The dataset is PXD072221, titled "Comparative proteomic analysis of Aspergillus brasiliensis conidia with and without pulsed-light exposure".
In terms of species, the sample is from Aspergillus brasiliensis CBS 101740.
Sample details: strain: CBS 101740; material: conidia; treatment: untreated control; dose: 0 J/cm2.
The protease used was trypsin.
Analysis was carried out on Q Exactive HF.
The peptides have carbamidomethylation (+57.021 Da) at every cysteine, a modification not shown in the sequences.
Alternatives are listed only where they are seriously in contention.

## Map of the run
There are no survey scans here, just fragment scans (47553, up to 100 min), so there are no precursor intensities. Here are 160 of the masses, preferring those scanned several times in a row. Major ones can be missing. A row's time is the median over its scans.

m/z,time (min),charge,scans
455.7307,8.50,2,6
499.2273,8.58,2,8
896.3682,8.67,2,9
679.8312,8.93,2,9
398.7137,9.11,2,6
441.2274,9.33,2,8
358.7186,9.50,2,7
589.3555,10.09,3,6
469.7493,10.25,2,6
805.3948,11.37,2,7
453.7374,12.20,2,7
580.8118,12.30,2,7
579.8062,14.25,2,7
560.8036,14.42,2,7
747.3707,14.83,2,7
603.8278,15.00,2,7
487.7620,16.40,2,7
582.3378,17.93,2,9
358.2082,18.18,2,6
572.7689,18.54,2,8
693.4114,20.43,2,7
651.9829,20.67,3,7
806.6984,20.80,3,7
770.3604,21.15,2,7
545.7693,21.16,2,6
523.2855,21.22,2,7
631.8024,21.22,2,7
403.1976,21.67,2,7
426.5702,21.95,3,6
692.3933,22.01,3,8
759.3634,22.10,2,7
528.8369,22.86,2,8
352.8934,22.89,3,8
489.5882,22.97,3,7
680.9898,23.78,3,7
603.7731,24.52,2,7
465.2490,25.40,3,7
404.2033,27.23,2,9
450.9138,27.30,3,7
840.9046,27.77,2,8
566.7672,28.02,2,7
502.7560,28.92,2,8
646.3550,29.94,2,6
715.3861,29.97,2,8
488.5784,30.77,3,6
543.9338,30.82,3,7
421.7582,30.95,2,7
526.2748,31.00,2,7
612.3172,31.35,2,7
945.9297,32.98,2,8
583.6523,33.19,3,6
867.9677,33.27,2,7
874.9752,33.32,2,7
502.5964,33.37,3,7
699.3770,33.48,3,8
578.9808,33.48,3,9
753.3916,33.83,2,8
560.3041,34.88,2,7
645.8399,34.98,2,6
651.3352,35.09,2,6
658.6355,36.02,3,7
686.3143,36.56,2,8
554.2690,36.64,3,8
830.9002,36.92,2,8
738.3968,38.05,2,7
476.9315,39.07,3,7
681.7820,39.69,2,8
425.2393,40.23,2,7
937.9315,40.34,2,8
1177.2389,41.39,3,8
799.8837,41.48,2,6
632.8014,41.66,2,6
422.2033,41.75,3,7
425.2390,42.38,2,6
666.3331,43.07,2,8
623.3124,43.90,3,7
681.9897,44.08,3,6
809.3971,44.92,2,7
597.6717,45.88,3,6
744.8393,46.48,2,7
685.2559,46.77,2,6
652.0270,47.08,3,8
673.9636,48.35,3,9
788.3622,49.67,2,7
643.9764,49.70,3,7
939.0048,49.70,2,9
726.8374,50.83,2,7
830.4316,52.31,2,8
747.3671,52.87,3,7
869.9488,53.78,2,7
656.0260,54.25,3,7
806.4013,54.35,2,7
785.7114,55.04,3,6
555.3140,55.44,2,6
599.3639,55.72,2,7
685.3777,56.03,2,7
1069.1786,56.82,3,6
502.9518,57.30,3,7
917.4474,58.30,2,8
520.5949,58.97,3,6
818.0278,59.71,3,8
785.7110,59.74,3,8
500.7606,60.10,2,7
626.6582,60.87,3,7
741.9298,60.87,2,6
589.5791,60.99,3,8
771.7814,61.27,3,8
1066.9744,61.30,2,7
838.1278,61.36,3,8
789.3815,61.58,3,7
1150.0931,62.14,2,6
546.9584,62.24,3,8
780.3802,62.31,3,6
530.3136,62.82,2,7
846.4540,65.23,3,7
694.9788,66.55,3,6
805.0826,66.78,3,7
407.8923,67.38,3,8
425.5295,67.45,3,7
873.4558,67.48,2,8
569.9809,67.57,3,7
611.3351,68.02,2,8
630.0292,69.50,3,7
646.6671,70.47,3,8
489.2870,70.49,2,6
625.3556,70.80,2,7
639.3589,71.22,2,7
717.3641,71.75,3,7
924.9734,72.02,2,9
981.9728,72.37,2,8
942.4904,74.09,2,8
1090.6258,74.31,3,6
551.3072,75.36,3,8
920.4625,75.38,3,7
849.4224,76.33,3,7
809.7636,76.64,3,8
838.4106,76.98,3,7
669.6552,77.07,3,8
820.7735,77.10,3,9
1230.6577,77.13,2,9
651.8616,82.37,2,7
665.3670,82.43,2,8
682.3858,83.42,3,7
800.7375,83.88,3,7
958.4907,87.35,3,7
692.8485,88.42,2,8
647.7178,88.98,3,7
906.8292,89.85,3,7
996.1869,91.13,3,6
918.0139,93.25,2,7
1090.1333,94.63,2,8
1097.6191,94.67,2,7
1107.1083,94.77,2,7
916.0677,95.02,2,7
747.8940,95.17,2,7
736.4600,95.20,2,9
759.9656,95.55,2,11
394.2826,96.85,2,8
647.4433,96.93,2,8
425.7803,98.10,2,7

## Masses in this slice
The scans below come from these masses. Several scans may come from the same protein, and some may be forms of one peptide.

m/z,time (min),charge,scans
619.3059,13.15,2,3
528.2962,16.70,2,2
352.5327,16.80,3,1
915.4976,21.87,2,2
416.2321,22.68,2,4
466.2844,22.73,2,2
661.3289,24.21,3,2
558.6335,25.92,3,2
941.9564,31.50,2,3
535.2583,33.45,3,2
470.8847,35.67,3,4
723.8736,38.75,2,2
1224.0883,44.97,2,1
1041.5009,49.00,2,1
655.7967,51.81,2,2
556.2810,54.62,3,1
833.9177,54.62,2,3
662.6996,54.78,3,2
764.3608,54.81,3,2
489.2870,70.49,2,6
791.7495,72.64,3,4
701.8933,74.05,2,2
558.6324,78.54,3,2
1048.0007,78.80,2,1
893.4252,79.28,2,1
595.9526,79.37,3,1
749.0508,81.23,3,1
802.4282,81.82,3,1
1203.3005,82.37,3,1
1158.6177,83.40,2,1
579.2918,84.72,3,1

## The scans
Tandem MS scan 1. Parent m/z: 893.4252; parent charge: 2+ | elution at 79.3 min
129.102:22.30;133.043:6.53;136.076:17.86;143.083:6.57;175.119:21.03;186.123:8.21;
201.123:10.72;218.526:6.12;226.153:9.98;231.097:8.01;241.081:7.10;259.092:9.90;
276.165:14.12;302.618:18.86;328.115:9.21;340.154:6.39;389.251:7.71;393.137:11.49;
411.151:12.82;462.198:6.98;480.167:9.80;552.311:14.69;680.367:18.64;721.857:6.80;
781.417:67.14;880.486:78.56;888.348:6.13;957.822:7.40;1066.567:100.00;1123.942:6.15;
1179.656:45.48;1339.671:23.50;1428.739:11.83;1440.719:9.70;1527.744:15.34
Best match: EESTCLWVTQYLTR
Confidence in the match: very strong
Other contenders: nothing close
Annotation:
133.043: immonium C(cam)
136.076: immonium Y
175.119: y1
201.123: int. VT
231.097: a2
241.081: b2-H2O
259.092: b2
276.165: y2
328.115: b3-H2O
389.251: y3
462.198: int. STCL
552.311: y4
680.367: y5
781.417: y6
880.486: y7
888.348: b7-H2O
1066.567: y8
1179.656: y9
1339.671: y10
1440.719: y11
1527.744: y12

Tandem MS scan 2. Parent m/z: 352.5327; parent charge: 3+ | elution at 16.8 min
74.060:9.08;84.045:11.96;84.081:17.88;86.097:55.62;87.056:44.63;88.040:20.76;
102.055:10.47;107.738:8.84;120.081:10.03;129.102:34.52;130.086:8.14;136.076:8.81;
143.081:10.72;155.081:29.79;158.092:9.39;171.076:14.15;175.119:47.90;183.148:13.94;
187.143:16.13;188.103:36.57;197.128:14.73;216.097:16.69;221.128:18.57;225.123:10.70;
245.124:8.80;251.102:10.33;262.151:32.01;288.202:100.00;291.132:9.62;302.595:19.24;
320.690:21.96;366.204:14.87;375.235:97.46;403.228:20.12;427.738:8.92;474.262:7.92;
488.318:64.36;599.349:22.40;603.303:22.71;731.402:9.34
Best match: NPLKEADIR
Confidence in the match: very strong
Other contenders: nothing close
Annotation:
84.045: immonium E-H2O
84.081: immonium K-NH3
86.097: immonium L/I
87.056: a1
88.040: immonium D
102.055: immonium E
158.092: y1-NH3
175.119: y1
288.202: y2
366.204: y6++
403.228: y3
474.262: y4
603.303: y5
731.402: y6

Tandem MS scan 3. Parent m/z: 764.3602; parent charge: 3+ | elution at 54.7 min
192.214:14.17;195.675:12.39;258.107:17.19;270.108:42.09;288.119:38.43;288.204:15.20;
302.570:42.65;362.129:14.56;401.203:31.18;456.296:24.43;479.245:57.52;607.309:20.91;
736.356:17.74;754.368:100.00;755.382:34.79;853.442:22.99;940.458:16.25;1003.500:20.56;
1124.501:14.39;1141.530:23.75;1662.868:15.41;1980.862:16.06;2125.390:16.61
Best match: ASEILEQESYSNSVFQSGTSK
Confidence in the match: strong
Other contenders: nothing close
Annotation:
258.107: int. EQ
270.108: b3-H2O
288.119: b3
401.203: b4
479.245: y5
607.309: y6
736.356: y7-H2O
754.368: y7
853.442: y8
940.458: y9
1124.501: y11-NH3
1141.530: y11

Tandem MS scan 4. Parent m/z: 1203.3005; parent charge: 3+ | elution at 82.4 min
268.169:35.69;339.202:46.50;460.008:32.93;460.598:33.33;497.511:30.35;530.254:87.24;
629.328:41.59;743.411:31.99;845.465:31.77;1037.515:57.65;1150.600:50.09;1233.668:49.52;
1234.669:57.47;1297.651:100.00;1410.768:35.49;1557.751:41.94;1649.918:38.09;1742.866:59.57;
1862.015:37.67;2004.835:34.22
Best match: ASYTEQEVDIQHTLKPVAALIFIQNNM[Oxidation]VFLR picked at isotope +3
Confidence in the match: weak
Other contenders: nothing close
Annotation:
339.202: int. PVAA
845.465: y7-CH4SO
1037.515: y8
1150.600: y9
1233.668: y10-CH4SO
1234.669: y10-CH4SO 13C
1297.651: y10
1410.768: y11
1862.015: y16

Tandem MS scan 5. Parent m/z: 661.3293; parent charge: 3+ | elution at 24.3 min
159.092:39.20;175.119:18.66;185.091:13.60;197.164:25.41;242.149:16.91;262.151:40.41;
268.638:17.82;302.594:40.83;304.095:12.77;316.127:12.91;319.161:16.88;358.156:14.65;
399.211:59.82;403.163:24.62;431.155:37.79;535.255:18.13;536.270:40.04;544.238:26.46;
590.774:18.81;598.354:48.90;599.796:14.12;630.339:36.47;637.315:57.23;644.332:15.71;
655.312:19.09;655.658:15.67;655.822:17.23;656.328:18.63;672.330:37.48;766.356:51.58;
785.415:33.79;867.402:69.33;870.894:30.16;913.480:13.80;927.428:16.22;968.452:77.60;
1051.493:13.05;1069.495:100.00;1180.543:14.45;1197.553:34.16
Best match: KIDEWLQTTTETHHSR
Confidence in the match: very strong
Other contenders: nothing close
Annotation:
159.092: immonium W
175.119: y1
242.149: int. LQ
262.151: y2
268.638: y4++
316.127: int. EW
319.161: y5++
399.211: y3
431.155: int. DEW
535.255: y9++
536.270: y4
544.238: int. IDEW
590.774: y10-NH3++
637.315: y5
655.312: b5-NH3
655.658: prec-NH3+++
655.822: y11++
656.328: y11++ 13C
672.330: b5
766.356: y6
785.415: b6
867.402: y7
870.894: y14++
913.480: b7
927.428: y15++
968.452: y8
1051.493: y9-H2O
1069.495: y9
1180.543: y10-NH3
1197.553: y10

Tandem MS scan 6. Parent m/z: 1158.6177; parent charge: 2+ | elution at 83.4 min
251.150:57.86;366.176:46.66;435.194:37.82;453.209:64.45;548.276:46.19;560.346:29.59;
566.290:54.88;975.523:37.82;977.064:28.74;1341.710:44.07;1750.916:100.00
Best match: IHDSLPAQISQIFYDAAVISK
Confidence in the match: strong
Other contenders: nothing close
Annotation:
251.150: b2
366.176: b3
435.194: b4-H2O
453.209: b4
548.276: b5-H2O
566.290: b5
975.523: b9
1341.710: y12
1750.916: y16

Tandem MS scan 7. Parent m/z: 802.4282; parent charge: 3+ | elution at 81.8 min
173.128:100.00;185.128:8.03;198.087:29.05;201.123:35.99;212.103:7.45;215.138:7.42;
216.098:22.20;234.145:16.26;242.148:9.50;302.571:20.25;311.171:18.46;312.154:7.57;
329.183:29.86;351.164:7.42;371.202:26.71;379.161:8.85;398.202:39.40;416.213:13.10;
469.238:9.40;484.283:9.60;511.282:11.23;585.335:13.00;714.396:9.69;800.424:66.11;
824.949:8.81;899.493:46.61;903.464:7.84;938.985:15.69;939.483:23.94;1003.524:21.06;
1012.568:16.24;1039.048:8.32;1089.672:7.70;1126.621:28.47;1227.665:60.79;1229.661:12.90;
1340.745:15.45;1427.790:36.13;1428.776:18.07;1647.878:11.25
Best match: SIQSIASAGYSITNLVSQTLHSK
Confidence in the match: very strong
Other contenders: nothing close
Annotation:
173.128: a2
185.128: int. IA
198.087: int. QS-H2O
201.123: b2
215.138: int. IT
216.098: int. QS
234.145: y2
242.148: int. IQ
311.171: b3-H2O
312.154: b3-NH3
329.183: b3
371.202: y3
379.161: int. SAGY
398.202: b4-H2O
416.213: b4
484.283: y4
511.282: b5-H2O
585.335: y5
714.396: y13++
800.424: y7
899.493: y8
903.464: y17++
938.985: y18++
939.483: y18++ 13C
1012.568: y9
1039.048: y20++
1126.621: y10
1227.665: y11
1340.745: y12
1427.790: y13
1647.878: y15

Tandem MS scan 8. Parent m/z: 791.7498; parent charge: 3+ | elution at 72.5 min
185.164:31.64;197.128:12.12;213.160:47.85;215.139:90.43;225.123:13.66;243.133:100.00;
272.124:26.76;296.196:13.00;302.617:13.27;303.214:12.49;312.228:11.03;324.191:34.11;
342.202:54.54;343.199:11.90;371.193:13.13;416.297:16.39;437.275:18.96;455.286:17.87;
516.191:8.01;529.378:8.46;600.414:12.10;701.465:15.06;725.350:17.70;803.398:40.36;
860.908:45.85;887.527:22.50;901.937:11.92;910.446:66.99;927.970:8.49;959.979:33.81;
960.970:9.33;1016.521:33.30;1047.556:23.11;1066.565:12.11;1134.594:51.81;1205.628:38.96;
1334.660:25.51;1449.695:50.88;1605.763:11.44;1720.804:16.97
Best match: ELVLVVDGVDEASCGETALLRK
Confidence in the match: very strong
Other contenders: nothing close
Annotation:
185.164: int. LV-CO
213.160: int. LV
215.139: a2
225.123: b2-H2O
243.133: b2
272.124: int. VDG
303.214: y2
312.228: int. VLV
324.191: b3-H2O
342.202: b3
371.193: int. VVDG
416.297: y3
437.275: b4-H2O
455.286: b4
529.378: y4
600.414: y5
701.465: y6
725.350: y13++
803.398: y15++
860.908: y16++
887.527: y8
901.937: y17-NH3++
910.446: y17++
959.979: y18++
1016.521: y19++
1047.556: y9
1134.594: y10
1205.628: y11
1334.660: y12
1449.695: y13
1720.804: y16

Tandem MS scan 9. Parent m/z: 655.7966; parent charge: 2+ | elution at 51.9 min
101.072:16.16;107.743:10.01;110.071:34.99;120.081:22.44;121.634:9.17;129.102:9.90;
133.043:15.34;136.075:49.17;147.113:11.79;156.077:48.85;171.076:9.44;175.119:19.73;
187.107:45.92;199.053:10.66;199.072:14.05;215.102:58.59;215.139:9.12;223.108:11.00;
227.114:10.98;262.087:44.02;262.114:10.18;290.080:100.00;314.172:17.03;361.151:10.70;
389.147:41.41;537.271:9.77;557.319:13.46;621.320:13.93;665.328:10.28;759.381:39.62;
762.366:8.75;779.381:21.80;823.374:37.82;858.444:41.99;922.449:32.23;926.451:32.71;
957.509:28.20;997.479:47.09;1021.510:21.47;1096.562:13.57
Best match: CEVVSDLM[Oxidation]WR
Confidence in the match: very strong
Other contenders: nothing close
Annotation:
133.043: a1
175.119: y1
262.087: a2
290.080: b2
361.151: a3
389.147: b3
557.319: y4-CH4SO
621.320: y4
759.381: y6-CH4SO
823.374: y6
858.444: y7-CH4SO
922.449: y7
957.509: y8-CH4SO
1021.510: y8
Likely co-fragmented peptide: DVVAFNQTNFR, 2+, precursor 655.83. Ions: b2 215.102, b3 314.172, y6 779.381, y7 926.451, y8 997.479

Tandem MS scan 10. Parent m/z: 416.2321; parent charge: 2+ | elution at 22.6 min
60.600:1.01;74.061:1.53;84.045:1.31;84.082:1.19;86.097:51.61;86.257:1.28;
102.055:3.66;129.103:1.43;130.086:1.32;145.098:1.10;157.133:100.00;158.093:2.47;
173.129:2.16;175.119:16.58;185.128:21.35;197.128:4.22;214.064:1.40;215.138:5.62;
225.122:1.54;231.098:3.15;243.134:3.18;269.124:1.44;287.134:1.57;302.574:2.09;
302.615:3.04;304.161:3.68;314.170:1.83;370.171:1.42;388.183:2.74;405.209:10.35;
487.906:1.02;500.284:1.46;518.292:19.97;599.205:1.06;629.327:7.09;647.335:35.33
Best match: AIELTER
Confidence in the match: very strong
Other contenders: nothing close
Annotation:
74.061: immonium T
84.045: immonium E-H2O
86.097: immonium L/I
102.055: immonium E
157.133: a2
158.093: y1-NH3
175.119: y1
185.128: b2
197.128: int. LT-H2O
215.138: int. LT
225.122: int. IE-H2O
231.098: int. TE
243.134: int. IE
287.134: y2-NH3
304.161: y2
314.170: b3
388.183: y3-NH3
405.209: y3
500.284: y4-H2O
518.292: y4
629.327: y5-H2O
647.335: y5

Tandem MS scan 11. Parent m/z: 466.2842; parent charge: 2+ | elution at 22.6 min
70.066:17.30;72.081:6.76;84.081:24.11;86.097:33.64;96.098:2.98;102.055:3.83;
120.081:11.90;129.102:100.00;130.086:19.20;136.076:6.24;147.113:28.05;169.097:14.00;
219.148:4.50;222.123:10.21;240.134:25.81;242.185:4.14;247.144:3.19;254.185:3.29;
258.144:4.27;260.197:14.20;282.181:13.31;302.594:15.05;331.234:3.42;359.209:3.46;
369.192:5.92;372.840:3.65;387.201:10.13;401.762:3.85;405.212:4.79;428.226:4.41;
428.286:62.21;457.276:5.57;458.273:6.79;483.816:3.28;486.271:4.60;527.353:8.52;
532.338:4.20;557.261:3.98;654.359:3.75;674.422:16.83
Best match: EKFVPAIK
Confidence in the match: very strong
Other contenders: nothing close
Annotation:
70.066: immonium P
72.081: immonium V
84.081: immonium K-NH3
86.097: immonium L/I
102.055: a1
120.081: immonium F
129.102: y1-H2O
130.086: y1-NH3
147.113: y1
169.097: int. PA
219.148: int. FV-CO
240.134: b2-H2O
242.185: y2-H2O
247.144: int. FV
258.144: b2
260.197: y2
282.181: int. PAI
331.234: y3
387.201: b3-H2O
401.762: y7++
405.212: b3
428.286: y4
457.276: prec-H2O++
486.271: b4-H2O
527.353: y5
654.359: b6-H2O
674.422: y6

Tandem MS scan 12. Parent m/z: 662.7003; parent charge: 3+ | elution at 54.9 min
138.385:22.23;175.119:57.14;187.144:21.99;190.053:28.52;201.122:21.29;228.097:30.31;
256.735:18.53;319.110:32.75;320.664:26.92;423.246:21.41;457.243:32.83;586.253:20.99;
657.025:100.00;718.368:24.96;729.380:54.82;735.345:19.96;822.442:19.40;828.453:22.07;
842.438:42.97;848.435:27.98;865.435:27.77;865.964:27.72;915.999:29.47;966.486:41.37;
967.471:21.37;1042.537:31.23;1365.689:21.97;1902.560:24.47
Best match: RVSGGNSALAEVVNSLTRR
Confidence in the match: strong
Other contenders: nothing close
Annotation:
175.119: y1
201.122: int. SL
320.664: b7-H2O++
423.246: y7++
457.243: b5
657.025: prec-NH3+++
822.442: y16++
828.453: b17++
842.438: b9
865.964: y17++
1042.537: b11

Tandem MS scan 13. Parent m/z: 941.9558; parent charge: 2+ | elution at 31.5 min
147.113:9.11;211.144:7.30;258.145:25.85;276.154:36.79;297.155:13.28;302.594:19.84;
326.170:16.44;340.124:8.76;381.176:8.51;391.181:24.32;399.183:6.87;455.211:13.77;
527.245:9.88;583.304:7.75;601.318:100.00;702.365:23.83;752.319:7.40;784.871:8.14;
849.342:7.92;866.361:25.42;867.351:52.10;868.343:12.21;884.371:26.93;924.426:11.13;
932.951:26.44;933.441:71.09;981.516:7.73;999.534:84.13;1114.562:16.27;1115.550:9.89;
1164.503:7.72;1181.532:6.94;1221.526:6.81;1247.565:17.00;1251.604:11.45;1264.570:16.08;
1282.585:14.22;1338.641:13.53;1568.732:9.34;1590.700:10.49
Best match: QSVTESHDPSLTPLDEK
Confidence in the match: very strong
Other contenders: nothing close
Annotation:
147.113: y1
211.144: int. PL
258.145: y2-H2O
276.154: y2
297.155: b3-H2O
326.170: int. PLD
340.124: int. SHD
391.181: y3
399.183: b4-NH3
455.211: int. PLDE
527.245: b5-H2O
583.304: y5-H2O
601.318: y5
702.365: y6
752.319: b7-NH3
784.871: y14++
866.361: b8-H2O
867.351: b8-NH3
884.371: b8
932.951: prec-H2O++
933.441: prec-NH3++
981.516: y9-H2O
999.534: y9
1114.562: y10
1164.503: b11-NH3
1181.532: b11
1251.604: y11
1264.570: b12-H2O
1282.585: b12
1338.641: y12
1568.732: y14
1590.700: b15-NH3

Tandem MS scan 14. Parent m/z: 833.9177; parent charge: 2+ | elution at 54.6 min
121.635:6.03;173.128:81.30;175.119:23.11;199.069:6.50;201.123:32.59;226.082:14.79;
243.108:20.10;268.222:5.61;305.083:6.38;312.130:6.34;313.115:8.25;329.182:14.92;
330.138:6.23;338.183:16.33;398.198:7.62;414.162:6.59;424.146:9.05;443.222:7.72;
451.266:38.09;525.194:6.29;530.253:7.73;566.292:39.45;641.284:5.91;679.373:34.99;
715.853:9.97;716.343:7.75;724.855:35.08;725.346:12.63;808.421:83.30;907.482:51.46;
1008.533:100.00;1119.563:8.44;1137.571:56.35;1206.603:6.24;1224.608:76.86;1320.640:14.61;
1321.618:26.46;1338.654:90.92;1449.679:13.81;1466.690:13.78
Best match: SLQNSETVEIDIYR
Confidence in the match: very strong
Other contenders: nothing close
Annotation:
173.128: a2
175.119: y1
201.123: b2
243.108: int. QN
312.130: int. QNS-H2O
329.182: b3
330.138: int. QNS
338.183: y2
443.222: b4
451.266: y3
530.253: b5
566.292: y4
641.284: b6-H2O
679.373: y5
724.855: y12-H2O++
725.346: y12-NH3++
808.421: y6
907.482: y7
1008.533: y8
1119.563: y9-H2O
1137.571: y9
1206.603: y10-H2O
1224.608: y10
1320.640: y11-H2O
1321.618: y11-NH3
1338.654: y11
1449.679: y12-NH3
1466.690: y12

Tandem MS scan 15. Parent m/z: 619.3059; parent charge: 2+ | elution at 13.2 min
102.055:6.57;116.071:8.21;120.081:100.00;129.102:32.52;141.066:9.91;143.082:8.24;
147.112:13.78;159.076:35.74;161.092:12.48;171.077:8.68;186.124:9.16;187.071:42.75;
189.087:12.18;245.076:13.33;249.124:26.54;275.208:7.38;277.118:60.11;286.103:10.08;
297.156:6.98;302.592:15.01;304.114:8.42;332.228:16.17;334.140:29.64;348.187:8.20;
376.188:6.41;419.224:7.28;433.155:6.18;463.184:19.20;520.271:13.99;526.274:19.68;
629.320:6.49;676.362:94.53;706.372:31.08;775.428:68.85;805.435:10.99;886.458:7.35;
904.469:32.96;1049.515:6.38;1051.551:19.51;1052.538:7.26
Best match: STDEVSVTASNK
Confidence in the match: strong
Other contenders: nothing close
Annotation:
102.055: immonium E
129.102: y1-H2O
147.112: y1
161.092: a2
171.077: b2-H2O
189.087: b2
286.103: b3-H2O
304.114: b3
348.187: y3
419.224: y4
433.155: b4
520.271: y5
706.372: y7
805.435: y8
1049.515: y10

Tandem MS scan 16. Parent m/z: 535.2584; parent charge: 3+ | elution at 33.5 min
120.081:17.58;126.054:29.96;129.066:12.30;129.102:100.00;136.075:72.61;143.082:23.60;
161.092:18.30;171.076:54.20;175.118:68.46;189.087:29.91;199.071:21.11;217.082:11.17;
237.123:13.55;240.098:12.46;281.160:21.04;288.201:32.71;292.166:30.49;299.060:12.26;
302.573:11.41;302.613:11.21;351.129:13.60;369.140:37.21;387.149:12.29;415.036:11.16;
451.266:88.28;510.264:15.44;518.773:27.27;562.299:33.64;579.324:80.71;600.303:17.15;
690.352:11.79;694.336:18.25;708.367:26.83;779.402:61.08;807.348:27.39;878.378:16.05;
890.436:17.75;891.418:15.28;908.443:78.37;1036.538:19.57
Best match: ESSTYKEAEQYIR
Confidence in the match: very strong
Other contenders: nothing close
Annotation:
136.075: immonium Y
175.118: y1
189.087: a2
199.071: b2-H2O
217.082: b2
288.201: y2
292.166: int. YK
387.149: b4-H2O
451.266: y3
510.264: y8-NH3++
518.773: y8++
562.299: y4-NH3
579.324: y4
600.303: y9++
690.352: y5-H2O
694.336: y11++
708.367: y5
779.402: y6
807.348: b7-H2O
878.378: b8-H2O
890.436: y7-H2O
891.418: y7-NH3
908.443: y7
1036.538: y8

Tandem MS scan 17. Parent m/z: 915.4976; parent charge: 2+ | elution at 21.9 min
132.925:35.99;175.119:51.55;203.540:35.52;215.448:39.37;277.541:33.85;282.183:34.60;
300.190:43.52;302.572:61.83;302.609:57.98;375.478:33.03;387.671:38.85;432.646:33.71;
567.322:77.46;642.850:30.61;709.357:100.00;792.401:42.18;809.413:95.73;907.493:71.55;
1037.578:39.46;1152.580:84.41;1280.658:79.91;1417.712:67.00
Best match: VISIHQDKLNDYTKR
Confidence in the match: very strong
Other contenders: nothing close
Annotation:
175.119: y1
282.183: b3-H2O
300.190: b3
567.322: y4
709.357: y11++
809.413: y13++
1037.578: y8
1152.580: y9
1280.658: y10
1417.712: y11

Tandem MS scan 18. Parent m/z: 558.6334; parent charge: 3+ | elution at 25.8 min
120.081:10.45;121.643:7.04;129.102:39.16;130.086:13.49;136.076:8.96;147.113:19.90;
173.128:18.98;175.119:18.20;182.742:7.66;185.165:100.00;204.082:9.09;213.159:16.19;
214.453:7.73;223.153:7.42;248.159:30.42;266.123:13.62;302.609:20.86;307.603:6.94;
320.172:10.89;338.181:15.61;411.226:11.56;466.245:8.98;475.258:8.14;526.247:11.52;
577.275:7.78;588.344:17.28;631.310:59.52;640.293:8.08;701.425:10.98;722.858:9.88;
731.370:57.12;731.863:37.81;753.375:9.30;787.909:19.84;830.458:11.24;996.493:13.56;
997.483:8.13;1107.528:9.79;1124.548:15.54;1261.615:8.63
Against scan 17, this peptide measures about 156.10 Da lighter. Shifted by that mass, divided by the ion's charge: that scan's y4 to 411.226 (y3 here), y9 to 996.493 (y8 here), y10 to 1124.548 (y9 here), y11 to 1261.615 (y10 here), y11++ to 631.310 (y10++ here).
Best match: VISIHQDKLNDYTK
Confidence in the match: very strong
Other contenders: nothing close
Annotation:
129.102: y1-H2O
130.086: y1-NH3
136.076: immonium Y
147.113: y1
185.165: a2
213.159: b2
248.159: y2
266.123: int. HQ
320.172: int. SIH-H2O
338.181: int. SIH
411.226: y3
526.247: y4
631.310: y10++
640.293: y5
722.858: y12-NH3++
731.370: y12++
753.375: y6
787.909: y13++
996.493: y8
1107.528: y9-NH3
1124.548: y9
1261.615: y10

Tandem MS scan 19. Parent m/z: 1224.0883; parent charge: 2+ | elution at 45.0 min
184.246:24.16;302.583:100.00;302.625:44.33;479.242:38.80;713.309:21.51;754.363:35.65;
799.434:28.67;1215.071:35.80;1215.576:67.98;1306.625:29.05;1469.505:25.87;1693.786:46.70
Best match: RASEILEQESYSNSVFQSGTSK
Confidence in the match: weak
Other contenders: nothing close
Annotation:
479.242: y5
754.363: y7
799.434: b7
1215.071: prec-H2O++
1215.576: prec-NH3++
1306.625: b11
1693.786: b15

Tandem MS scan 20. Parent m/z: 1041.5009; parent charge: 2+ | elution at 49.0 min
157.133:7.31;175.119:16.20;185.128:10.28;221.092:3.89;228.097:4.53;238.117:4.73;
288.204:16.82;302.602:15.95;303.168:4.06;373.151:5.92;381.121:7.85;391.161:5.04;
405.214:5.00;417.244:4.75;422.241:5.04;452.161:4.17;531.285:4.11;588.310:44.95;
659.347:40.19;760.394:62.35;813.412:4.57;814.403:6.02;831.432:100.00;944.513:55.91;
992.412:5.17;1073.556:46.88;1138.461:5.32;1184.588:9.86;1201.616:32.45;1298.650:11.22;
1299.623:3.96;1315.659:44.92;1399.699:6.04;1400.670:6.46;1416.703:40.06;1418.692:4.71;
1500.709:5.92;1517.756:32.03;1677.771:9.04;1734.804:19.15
Best match: LAYGCTTNQEIATAGNELR
Confidence in the match: very strong
Other contenders: nothing close
Annotation:
157.133: a2
175.119: y1
185.128: b2
221.092: int. YG
288.204: y2
381.121: int. YGC
405.214: b4
417.244: y3
452.161: int. AYGC
531.285: y4
588.310: y5
659.347: y6
760.394: y7
813.412: y8-H2O
814.403: y8-NH3
831.432: y8
944.513: y9
992.412: b9-NH3
1073.556: y10
1184.588: y11-NH3
1201.616: y11
1315.659: y12
1416.703: y13
1517.756: y14
1677.771: y15
1734.804: y16

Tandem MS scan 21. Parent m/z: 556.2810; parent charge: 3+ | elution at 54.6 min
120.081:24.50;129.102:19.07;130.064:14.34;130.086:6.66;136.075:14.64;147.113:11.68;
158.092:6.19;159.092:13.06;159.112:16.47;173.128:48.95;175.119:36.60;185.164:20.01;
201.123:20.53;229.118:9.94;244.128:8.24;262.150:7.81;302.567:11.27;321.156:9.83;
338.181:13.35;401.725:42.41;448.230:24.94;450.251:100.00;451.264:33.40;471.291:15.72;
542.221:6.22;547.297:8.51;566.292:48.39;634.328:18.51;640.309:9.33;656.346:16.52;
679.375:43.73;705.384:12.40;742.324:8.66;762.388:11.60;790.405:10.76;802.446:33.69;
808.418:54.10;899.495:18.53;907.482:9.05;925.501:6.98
The same neutral mass as scan 14, in a different charge state and at about the same time. Shared peaks include scan 14's b2, y1, y2, y3, y4, y5, y6 and y7.
Best match: SLQNSETVEIDIYR
Confidence in the match: very strong
Other contenders: nothing close
Annotation:
136.075: immonium Y
158.092: y1-NH3
173.128: a2
175.119: y1
201.123: b2
229.118: int. VE
321.156: y2-NH3
338.181: y2
451.264: y3
566.292: y4
679.375: y5
790.405: y13++
808.418: y6
907.482: y7

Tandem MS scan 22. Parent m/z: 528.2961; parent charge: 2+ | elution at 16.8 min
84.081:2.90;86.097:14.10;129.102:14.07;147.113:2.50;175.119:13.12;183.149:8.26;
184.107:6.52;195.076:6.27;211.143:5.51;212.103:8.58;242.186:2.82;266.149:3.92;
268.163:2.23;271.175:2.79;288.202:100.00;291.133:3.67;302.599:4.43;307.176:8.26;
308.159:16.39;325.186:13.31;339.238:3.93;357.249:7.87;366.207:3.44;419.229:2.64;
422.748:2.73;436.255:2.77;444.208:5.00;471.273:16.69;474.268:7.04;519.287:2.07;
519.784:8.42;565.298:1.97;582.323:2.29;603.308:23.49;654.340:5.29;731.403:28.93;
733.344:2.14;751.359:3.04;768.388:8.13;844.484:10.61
Same neutral mass as scan 2, at another charge and at about the same time. The peaks in common include scan 2's y1, y2, y4, y5, y6 and y6++.
Best match: NPLKEADIR
Confidence in the match: very strong
Other contenders: nothing close
Annotation:
84.081: immonium K-NH3
86.097: immonium L/I
175.119: y1
183.149: int. PL-CO
184.107: a2
195.076: b2-NH3
211.143: int. PL
212.103: b2
242.186: int. LK
271.175: y2-NH3
288.202: y2
307.176: b3-H2O
308.159: b3-NH3
325.186: b3
339.238: int. PLK
366.207: y6++
422.748: y7++
436.255: b4-NH3
444.208: int. KEAD
471.273: y8++
474.268: y4
519.287: prec-H2O++
519.784: prec-NH3++
565.298: b5-NH3
582.323: b5
603.308: y5
654.340: int. PLKEAD
731.403: y6
751.359: b7-NH3
768.388: b7
844.484: y7

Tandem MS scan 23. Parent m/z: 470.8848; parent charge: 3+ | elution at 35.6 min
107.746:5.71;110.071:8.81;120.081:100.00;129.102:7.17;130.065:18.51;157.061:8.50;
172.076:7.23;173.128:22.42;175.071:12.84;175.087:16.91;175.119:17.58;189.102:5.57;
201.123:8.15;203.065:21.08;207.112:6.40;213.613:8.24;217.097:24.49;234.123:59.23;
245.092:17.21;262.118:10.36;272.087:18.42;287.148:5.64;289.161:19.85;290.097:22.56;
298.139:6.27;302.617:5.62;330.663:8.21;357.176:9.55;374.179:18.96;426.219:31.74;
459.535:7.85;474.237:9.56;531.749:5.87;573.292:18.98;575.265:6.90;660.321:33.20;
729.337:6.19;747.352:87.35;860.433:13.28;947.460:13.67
Best match: NFSDSLSSFHNR
Confidence in the match: very strong
Other contenders: nothing close
Annotation:
110.071: immonium H
120.081: immonium F
157.061: int. SS-H2O
173.128: int. SL-CO
175.071: int. SS
175.119: y1
201.123: int. SL
203.065: int. SD
213.613: y3++
234.123: a2
245.092: b2-NH3
262.118: b2
272.087: int. SDS-H2O
287.148: y4++
289.161: y2
290.097: int. SDS
330.663: y5++
374.179: y6++
426.219: y3
474.237: y8++
531.749: y9++
573.292: y4
575.265: y10++
660.321: y5
729.337: y6-H2O
747.352: y6
860.433: y7
947.460: y8

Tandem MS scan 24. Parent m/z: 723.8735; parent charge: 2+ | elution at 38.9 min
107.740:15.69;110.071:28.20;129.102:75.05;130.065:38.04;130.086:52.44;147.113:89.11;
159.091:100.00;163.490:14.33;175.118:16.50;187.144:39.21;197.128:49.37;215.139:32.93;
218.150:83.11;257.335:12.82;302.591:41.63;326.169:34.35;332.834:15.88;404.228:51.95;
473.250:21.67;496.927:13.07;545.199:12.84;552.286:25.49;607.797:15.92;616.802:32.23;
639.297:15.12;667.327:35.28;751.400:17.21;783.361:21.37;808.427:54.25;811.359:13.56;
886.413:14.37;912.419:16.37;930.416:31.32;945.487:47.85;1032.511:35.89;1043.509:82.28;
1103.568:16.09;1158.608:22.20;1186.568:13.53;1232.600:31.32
Best match: LTEASHGSFLWAK
Confidence in the match: very strong
Other contenders: nothing close
Annotation:
110.071: immonium H
129.102: y1-H2O
130.086: y1-NH3
147.113: y1
159.091: immonium W
187.144: a2
197.128: b2-H2O
215.139: b2
218.150: y2
326.169: b3-H2O
404.228: y3
473.250: y8++
552.286: y10++
607.797: y11-H2O++
616.802: y11++
639.297: b6
667.327: y12++
751.400: y6
783.361: b8
808.427: y7
912.419: b9-H2O
930.416: b9
945.487: y8
1032.511: y9
1043.509: b10
1103.568: y10
1232.600: y11

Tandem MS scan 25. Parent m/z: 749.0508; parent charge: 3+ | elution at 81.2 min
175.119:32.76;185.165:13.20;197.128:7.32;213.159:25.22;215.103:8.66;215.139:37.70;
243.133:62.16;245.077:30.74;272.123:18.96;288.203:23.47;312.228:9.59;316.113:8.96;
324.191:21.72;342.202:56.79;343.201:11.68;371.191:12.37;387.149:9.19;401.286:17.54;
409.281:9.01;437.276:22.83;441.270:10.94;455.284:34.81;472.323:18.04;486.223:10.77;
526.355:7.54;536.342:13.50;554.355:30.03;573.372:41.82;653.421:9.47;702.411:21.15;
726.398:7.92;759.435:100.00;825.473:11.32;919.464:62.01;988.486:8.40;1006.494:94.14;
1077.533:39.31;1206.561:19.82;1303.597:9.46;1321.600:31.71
Against scan 8, the neutral mass is about 128.10 Da lighter. Recurring here: that scan's b2, b3 and b4. Moved by the same mass: that scan's y2 to 175.119 (y1 here), y3 to 288.203 (y2 here), y4 to 401.286 (y3 here), y5 to 472.323 (y4 here), y6 to 573.372 (y5 here).
Best match: ELVLVVDGVDEASCGETALLR
Confidence in the match: very strong
Other contenders: nothing close
Annotation:
175.119: y1
185.165: int. LV-CO
213.159: int. LV
215.103: int. VD
215.139: a2
243.133: b2
245.077: int. DE
272.123: int. VDG
288.203: y2
312.228: int. VLV
316.113: int. DEA
324.191: b3-H2O
342.202: b3
343.201: y6-NH3++
371.191: int. VVDG
387.149: int. DGVD
401.286: y3
437.276: b4-H2O
455.284: b4
472.323: y4
526.355: a5
536.342: b5-H2O
554.355: b5
573.372: y5
653.421: b6
702.411: y6
759.435: y7
825.473: b8
919.464: y8
988.486: y9-H2O
1006.494: y9
1077.533: y10
1303.597: y12-H2O
1321.600: y12

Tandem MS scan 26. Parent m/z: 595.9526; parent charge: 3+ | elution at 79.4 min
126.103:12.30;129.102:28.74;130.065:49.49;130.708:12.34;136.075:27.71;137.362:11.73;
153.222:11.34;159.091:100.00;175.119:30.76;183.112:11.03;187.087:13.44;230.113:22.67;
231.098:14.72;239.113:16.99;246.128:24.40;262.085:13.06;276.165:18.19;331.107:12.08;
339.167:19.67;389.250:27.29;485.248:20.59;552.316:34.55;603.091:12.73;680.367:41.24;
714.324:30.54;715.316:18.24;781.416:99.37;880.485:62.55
Same neutral mass as scan 1, at another charge and at about the same time. The peaks in common include scan 1's y1, y2, y3, y4, y5, y6 and y7.
Best match: EESTCLWVTQYLTR
Confidence in the match: very strong
Other contenders: nothing close
Annotation:
136.075: immonium Y
159.091: immonium W
175.119: y1
230.113: int. TQ
231.098: a2
262.085: int. TC
276.165: y2
389.250: y3
552.316: y4
680.367: y5
781.416: y6
880.485: y7

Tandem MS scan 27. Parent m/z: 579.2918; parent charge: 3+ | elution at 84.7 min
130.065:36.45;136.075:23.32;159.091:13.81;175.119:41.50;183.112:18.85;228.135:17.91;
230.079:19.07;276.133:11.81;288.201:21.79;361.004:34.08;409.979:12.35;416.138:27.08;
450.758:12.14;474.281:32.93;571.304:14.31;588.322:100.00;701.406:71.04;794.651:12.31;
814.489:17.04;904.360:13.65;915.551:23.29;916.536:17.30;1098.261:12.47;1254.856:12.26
Best match: INDADYETLLNWIR
Confidence in the match: very strong
Other contenders: nothing close
Annotation:
136.075: immonium Y
159.091: immonium W
175.119: y1
228.135: b2
288.201: y2
416.138: int. NDAD
474.281: y3
571.304: y4-NH3
588.322: y4
701.406: y5
814.489: y6
904.360: b8-H2O

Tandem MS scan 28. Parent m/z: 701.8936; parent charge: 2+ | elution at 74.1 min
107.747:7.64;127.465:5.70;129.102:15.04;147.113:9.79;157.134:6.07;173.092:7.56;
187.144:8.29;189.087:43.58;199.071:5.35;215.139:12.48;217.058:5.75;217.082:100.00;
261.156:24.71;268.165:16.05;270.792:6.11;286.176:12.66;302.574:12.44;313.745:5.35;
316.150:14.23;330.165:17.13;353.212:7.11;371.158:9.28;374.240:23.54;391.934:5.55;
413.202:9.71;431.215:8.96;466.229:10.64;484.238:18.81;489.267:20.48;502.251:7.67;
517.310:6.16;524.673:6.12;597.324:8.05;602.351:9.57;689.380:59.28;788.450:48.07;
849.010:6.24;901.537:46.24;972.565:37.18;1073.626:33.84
Best match: SELTALVSIDLNK
Confidence in the match: very strong
Other contenders: nothing close
Annotation:
129.102: y1-H2O
147.113: y1
173.092: int. TA
187.144: int. LT-CO
189.087: a2
199.071: b2-H2O
215.139: int. LT
217.082: b2
261.156: y2
268.165: int. LTA-H2O
286.176: int. LTA
316.150: int. SID
330.165: b3
374.240: y3
413.202: b4-H2O
431.215: b4
484.238: b5-H2O
489.267: y4
502.251: b5
597.324: b6-H2O
602.351: y5
689.380: y6
788.450: y7
901.537: y8
972.565: y9
1073.626: y10

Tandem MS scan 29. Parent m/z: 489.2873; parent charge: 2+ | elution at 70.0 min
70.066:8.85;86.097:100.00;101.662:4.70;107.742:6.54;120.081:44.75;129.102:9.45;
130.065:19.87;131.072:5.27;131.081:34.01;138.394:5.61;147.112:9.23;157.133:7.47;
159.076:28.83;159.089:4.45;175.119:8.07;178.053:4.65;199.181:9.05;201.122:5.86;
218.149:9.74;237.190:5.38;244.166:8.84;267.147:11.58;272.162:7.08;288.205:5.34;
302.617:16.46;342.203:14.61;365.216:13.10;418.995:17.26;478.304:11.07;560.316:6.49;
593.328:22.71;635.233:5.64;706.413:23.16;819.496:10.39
Best match: SAILDIFAK
Confidence in the match: very strong
Other contenders: nothing close
Annotation:
86.097: immonium L/I
120.081: immonium F
129.102: y1-H2O
131.081: a2
147.112: y1
159.076: b2
201.122: y2-NH3
218.149: y2
244.166: a3
272.162: b3
342.203: int. ILD
365.216: y3
478.304: y4
593.328: y5
706.413: y6
819.496: y7

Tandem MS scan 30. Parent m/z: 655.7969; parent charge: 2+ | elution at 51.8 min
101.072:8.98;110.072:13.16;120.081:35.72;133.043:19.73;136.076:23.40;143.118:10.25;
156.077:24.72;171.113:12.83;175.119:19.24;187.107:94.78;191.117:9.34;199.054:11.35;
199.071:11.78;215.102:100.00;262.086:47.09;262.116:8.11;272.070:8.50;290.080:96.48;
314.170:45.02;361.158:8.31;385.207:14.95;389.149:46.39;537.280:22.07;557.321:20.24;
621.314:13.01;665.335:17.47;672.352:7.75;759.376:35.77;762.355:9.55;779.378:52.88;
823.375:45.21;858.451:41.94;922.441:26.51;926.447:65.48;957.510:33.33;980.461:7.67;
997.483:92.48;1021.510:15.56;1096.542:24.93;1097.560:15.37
The same precursor as scan 9 and at about the same time. Shared peaks include scan 9's b2, b3, y1, y4, y6, y7 and y8.
Best match: CEVVSDLM[Oxidation]WR
Confidence in the match: very strong
Other contenders: nothing close
Annotation:
133.043: a1
175.119: y1
262.086: a2
272.070: b2-H2O
290.080: b2
361.158: a3
389.149: b3
557.321: y4-CH4SO
621.314: y4
759.376: y6-CH4SO
823.375: y6
922.441: y7
957.510: y8-CH4SO
1021.510: y8
Likely co-fragmented peptide: DVVAFNQTNFR, 2+, precursor 655.83. Ions: b2 215.102, b3 314.170, b4 385.207, y4 537.280, y5 665.335, y6 779.378, y7 926.447, y8 997.483

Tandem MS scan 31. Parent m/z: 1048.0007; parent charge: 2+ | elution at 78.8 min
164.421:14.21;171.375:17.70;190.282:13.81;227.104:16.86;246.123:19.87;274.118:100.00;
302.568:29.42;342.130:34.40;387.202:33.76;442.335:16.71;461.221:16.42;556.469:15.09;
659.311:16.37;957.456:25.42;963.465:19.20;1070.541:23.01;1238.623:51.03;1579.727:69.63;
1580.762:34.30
Best match: SWLEPEDPALANITETTAH
Confidence in the match: strong
Other contenders: nothing close
Annotation:
227.104: int. EP
246.123: a2
274.118: b2
342.130: int. PED
387.202: b3
659.311: y6
957.456: y9
1070.541: y10
1238.623: y12

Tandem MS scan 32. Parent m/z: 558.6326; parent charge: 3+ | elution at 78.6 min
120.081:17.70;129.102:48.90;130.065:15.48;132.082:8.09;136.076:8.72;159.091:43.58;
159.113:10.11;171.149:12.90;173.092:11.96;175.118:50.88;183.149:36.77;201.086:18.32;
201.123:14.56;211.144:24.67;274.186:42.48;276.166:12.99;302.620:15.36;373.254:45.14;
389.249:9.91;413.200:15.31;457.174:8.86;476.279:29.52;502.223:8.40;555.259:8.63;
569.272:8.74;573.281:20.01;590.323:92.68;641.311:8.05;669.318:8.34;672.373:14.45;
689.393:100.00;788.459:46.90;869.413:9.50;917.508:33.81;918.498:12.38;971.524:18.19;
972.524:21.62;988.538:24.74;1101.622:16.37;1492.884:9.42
Best match: VSGGNSALAEVVNSLTR
Confidence in the match: very strong
Other contenders: nothing close
Annotation:
159.113: a2
173.092: int. AE-CO
175.118: y1
201.086: int. AE
201.123: int. SL
276.166: y2
389.249: y3
476.279: y4
502.223: b6
590.323: y5
669.318: b8-NH3
689.393: y6
788.459: y7
917.508: y8
988.538: y9
1101.622: y10

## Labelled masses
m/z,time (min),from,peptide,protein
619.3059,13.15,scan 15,STDEVSVTASNK,Nephrocystin 3-like N-terminal domain-containing protein (A0A1L9U3L0)
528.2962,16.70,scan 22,NPLKEADIR,Nephrocystin 3-like N-terminal domain-containing protein (A0A1L9U3L0)
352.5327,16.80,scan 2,NPLKEADIR,Nephrocystin 3-like N-terminal domain-containing protein (A0A1L9U3L0)
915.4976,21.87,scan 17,VISIHQDKLNDYTKR,Nephrocystin 3-like N-terminal domain-containing protein (A0A1L9U3L0)
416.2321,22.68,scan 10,AIELTER,Nephrocystin 3-like N-terminal domain-containing protein (A0A1L9U3L0)
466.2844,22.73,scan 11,EKFVPAIK,Nephrocystin 3-like N-terminal domain-containing protein (A0A1L9U3L0)
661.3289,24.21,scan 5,KIDEWLQTTTETHHSR,Nephrocystin 3-like N-terminal domain-containing protein (A0A1L9U3L0)
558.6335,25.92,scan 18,VISIHQDKLNDYTK,Nephrocystin 3-like N-terminal domain-containing protein (A0A1L9U3L0)
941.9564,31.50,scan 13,QSVTESHDPSLTPLDEK,Nephrocystin 3-like N-terminal domain-containing protein (A0A1L9U3L0)
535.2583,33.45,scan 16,ESSTYKEAEQYIR,Nephrocystin 3-like N-terminal domain-containing protein (A0A1L9U3L0)
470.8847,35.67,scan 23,NFSDSLSSFHNR,Nephrocystin 3-like N-terminal domain-containing protein (A0A1L9U3L0)
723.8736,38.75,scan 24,LTEASHGSFLWAK,Nephrocystin 3-like N-terminal domain-containing protein (A0A1L9U3L0)
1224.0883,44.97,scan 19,RASEILEQESYSNSVFQSGTSK (uncertain),"Nephrocystin 3-like N-terminal domain-containing protein (A0A1L9U3L0), if the peptide is right"
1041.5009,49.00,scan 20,LAYGCTTNQEIATAGNELR,Nephrocystin 3-like N-terminal domain-containing protein (A0A1L9U3L0)
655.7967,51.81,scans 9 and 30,CEVVSDLM[Oxidation]WR,Nephrocystin 3-like N-terminal domain-containing protein (A0A1L9U3L0)
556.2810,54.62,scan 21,SLQNSETVEIDIYR,Nephrocystin 3-like N-terminal domain-containing protein (A0A1L9U3L0)
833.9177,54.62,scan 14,SLQNSETVEIDIYR,Nephrocystin 3-like N-terminal domain-containing protein (A0A1L9U3L0)
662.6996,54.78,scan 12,RVSGGNSALAEVVNSLTRR,Nephrocystin 3-like N-terminal domain-containing protein (A0A1L9U3L0)
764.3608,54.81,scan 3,ASEILEQESYSNSVFQSGTSK,Nephrocystin 3-like N-terminal domain-containing protein (A0A1L9U3L0)
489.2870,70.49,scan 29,SAILDIFAK,Nephrocystin 3-like N-terminal domain-containing protein (A0A1L9U3L0)
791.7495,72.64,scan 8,ELVLVVDGVDEASCGETALLRK,Nephrocystin 3-like N-terminal domain-containing protein (A0A1L9U3L0)
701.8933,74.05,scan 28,SELTALVSIDLNK,Nephrocystin 3-like N-terminal domain-containing protein (A0A1L9U3L0)
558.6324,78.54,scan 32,VSGGNSALAEVVNSLTR,Nephrocystin 3-like N-terminal domain-containing protein (A0A1L9U3L0)
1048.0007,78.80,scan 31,SWLEPEDPALANITETTAH,Nephrocystin 3-like N-terminal domain-containing protein (A0A1L9U3L0)
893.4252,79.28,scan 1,EESTCLWVTQYLTR,Nephrocystin 3-like N-terminal domain-containing protein (A0A1L9U3L0)
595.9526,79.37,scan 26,EESTCLWVTQYLTR,Nephrocystin 3-like N-terminal domain-containing protein (A0A1L9U3L0)
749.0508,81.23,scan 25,ELVLVVDGVDEASCGETALLR,Nephrocystin 3-like N-terminal domain-containing protein (A0A1L9U3L0)
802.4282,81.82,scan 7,SIQSIASAGYSITNLVSQTLHSK,Nephrocystin 3-like N-terminal domain-containing protein (A0A1L9U3L0)
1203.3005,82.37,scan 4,ASYTEQEVDIQHTLKPVAALIFIQNNM[Oxidation]VFLR picked at isotope +3 (uncertain),"Nephrocystin 3-like N-terminal domain-containing protein (A0A1L9U3L0), if the peptide is right"
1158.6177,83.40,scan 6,IHDSLPAQISQIFYDAAVISK,Nephrocystin 3-like N-terminal domain-containing protein (A0A1L9U3L0)
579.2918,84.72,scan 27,INDADYETLLNWIR,Nephrocystin 3-like N-terminal domain-containing protein (A0A1L9U3L0)

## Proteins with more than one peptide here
- Scans 1, 2, 3, 5, 6, 7, 8, 9, 10, 11, 12, 13, 14, 15, 16, 17, 18, 20, 21, 22, 23, 24, 25, 26, 27, 28, 29, 30, 31 and 32: 26 peptides of Nephrocystin 3-like N-terminal domain-containing protein (ASPBRDRAFT_211648, A0A1L9U3L0). These scans cover residues 28-48, 53-71, 81-94, 216-251, 272-290, 296-309, 427-448, 518-530, 550-572, 594-606, 643-659, 675-691, 716-734, 795-815, 895-910, 1077-1089, 1120-1131, 1178-1184, 1194-1202 and 1240-1254 of its 2059 residues. Scans 4 and 19 may belong here too.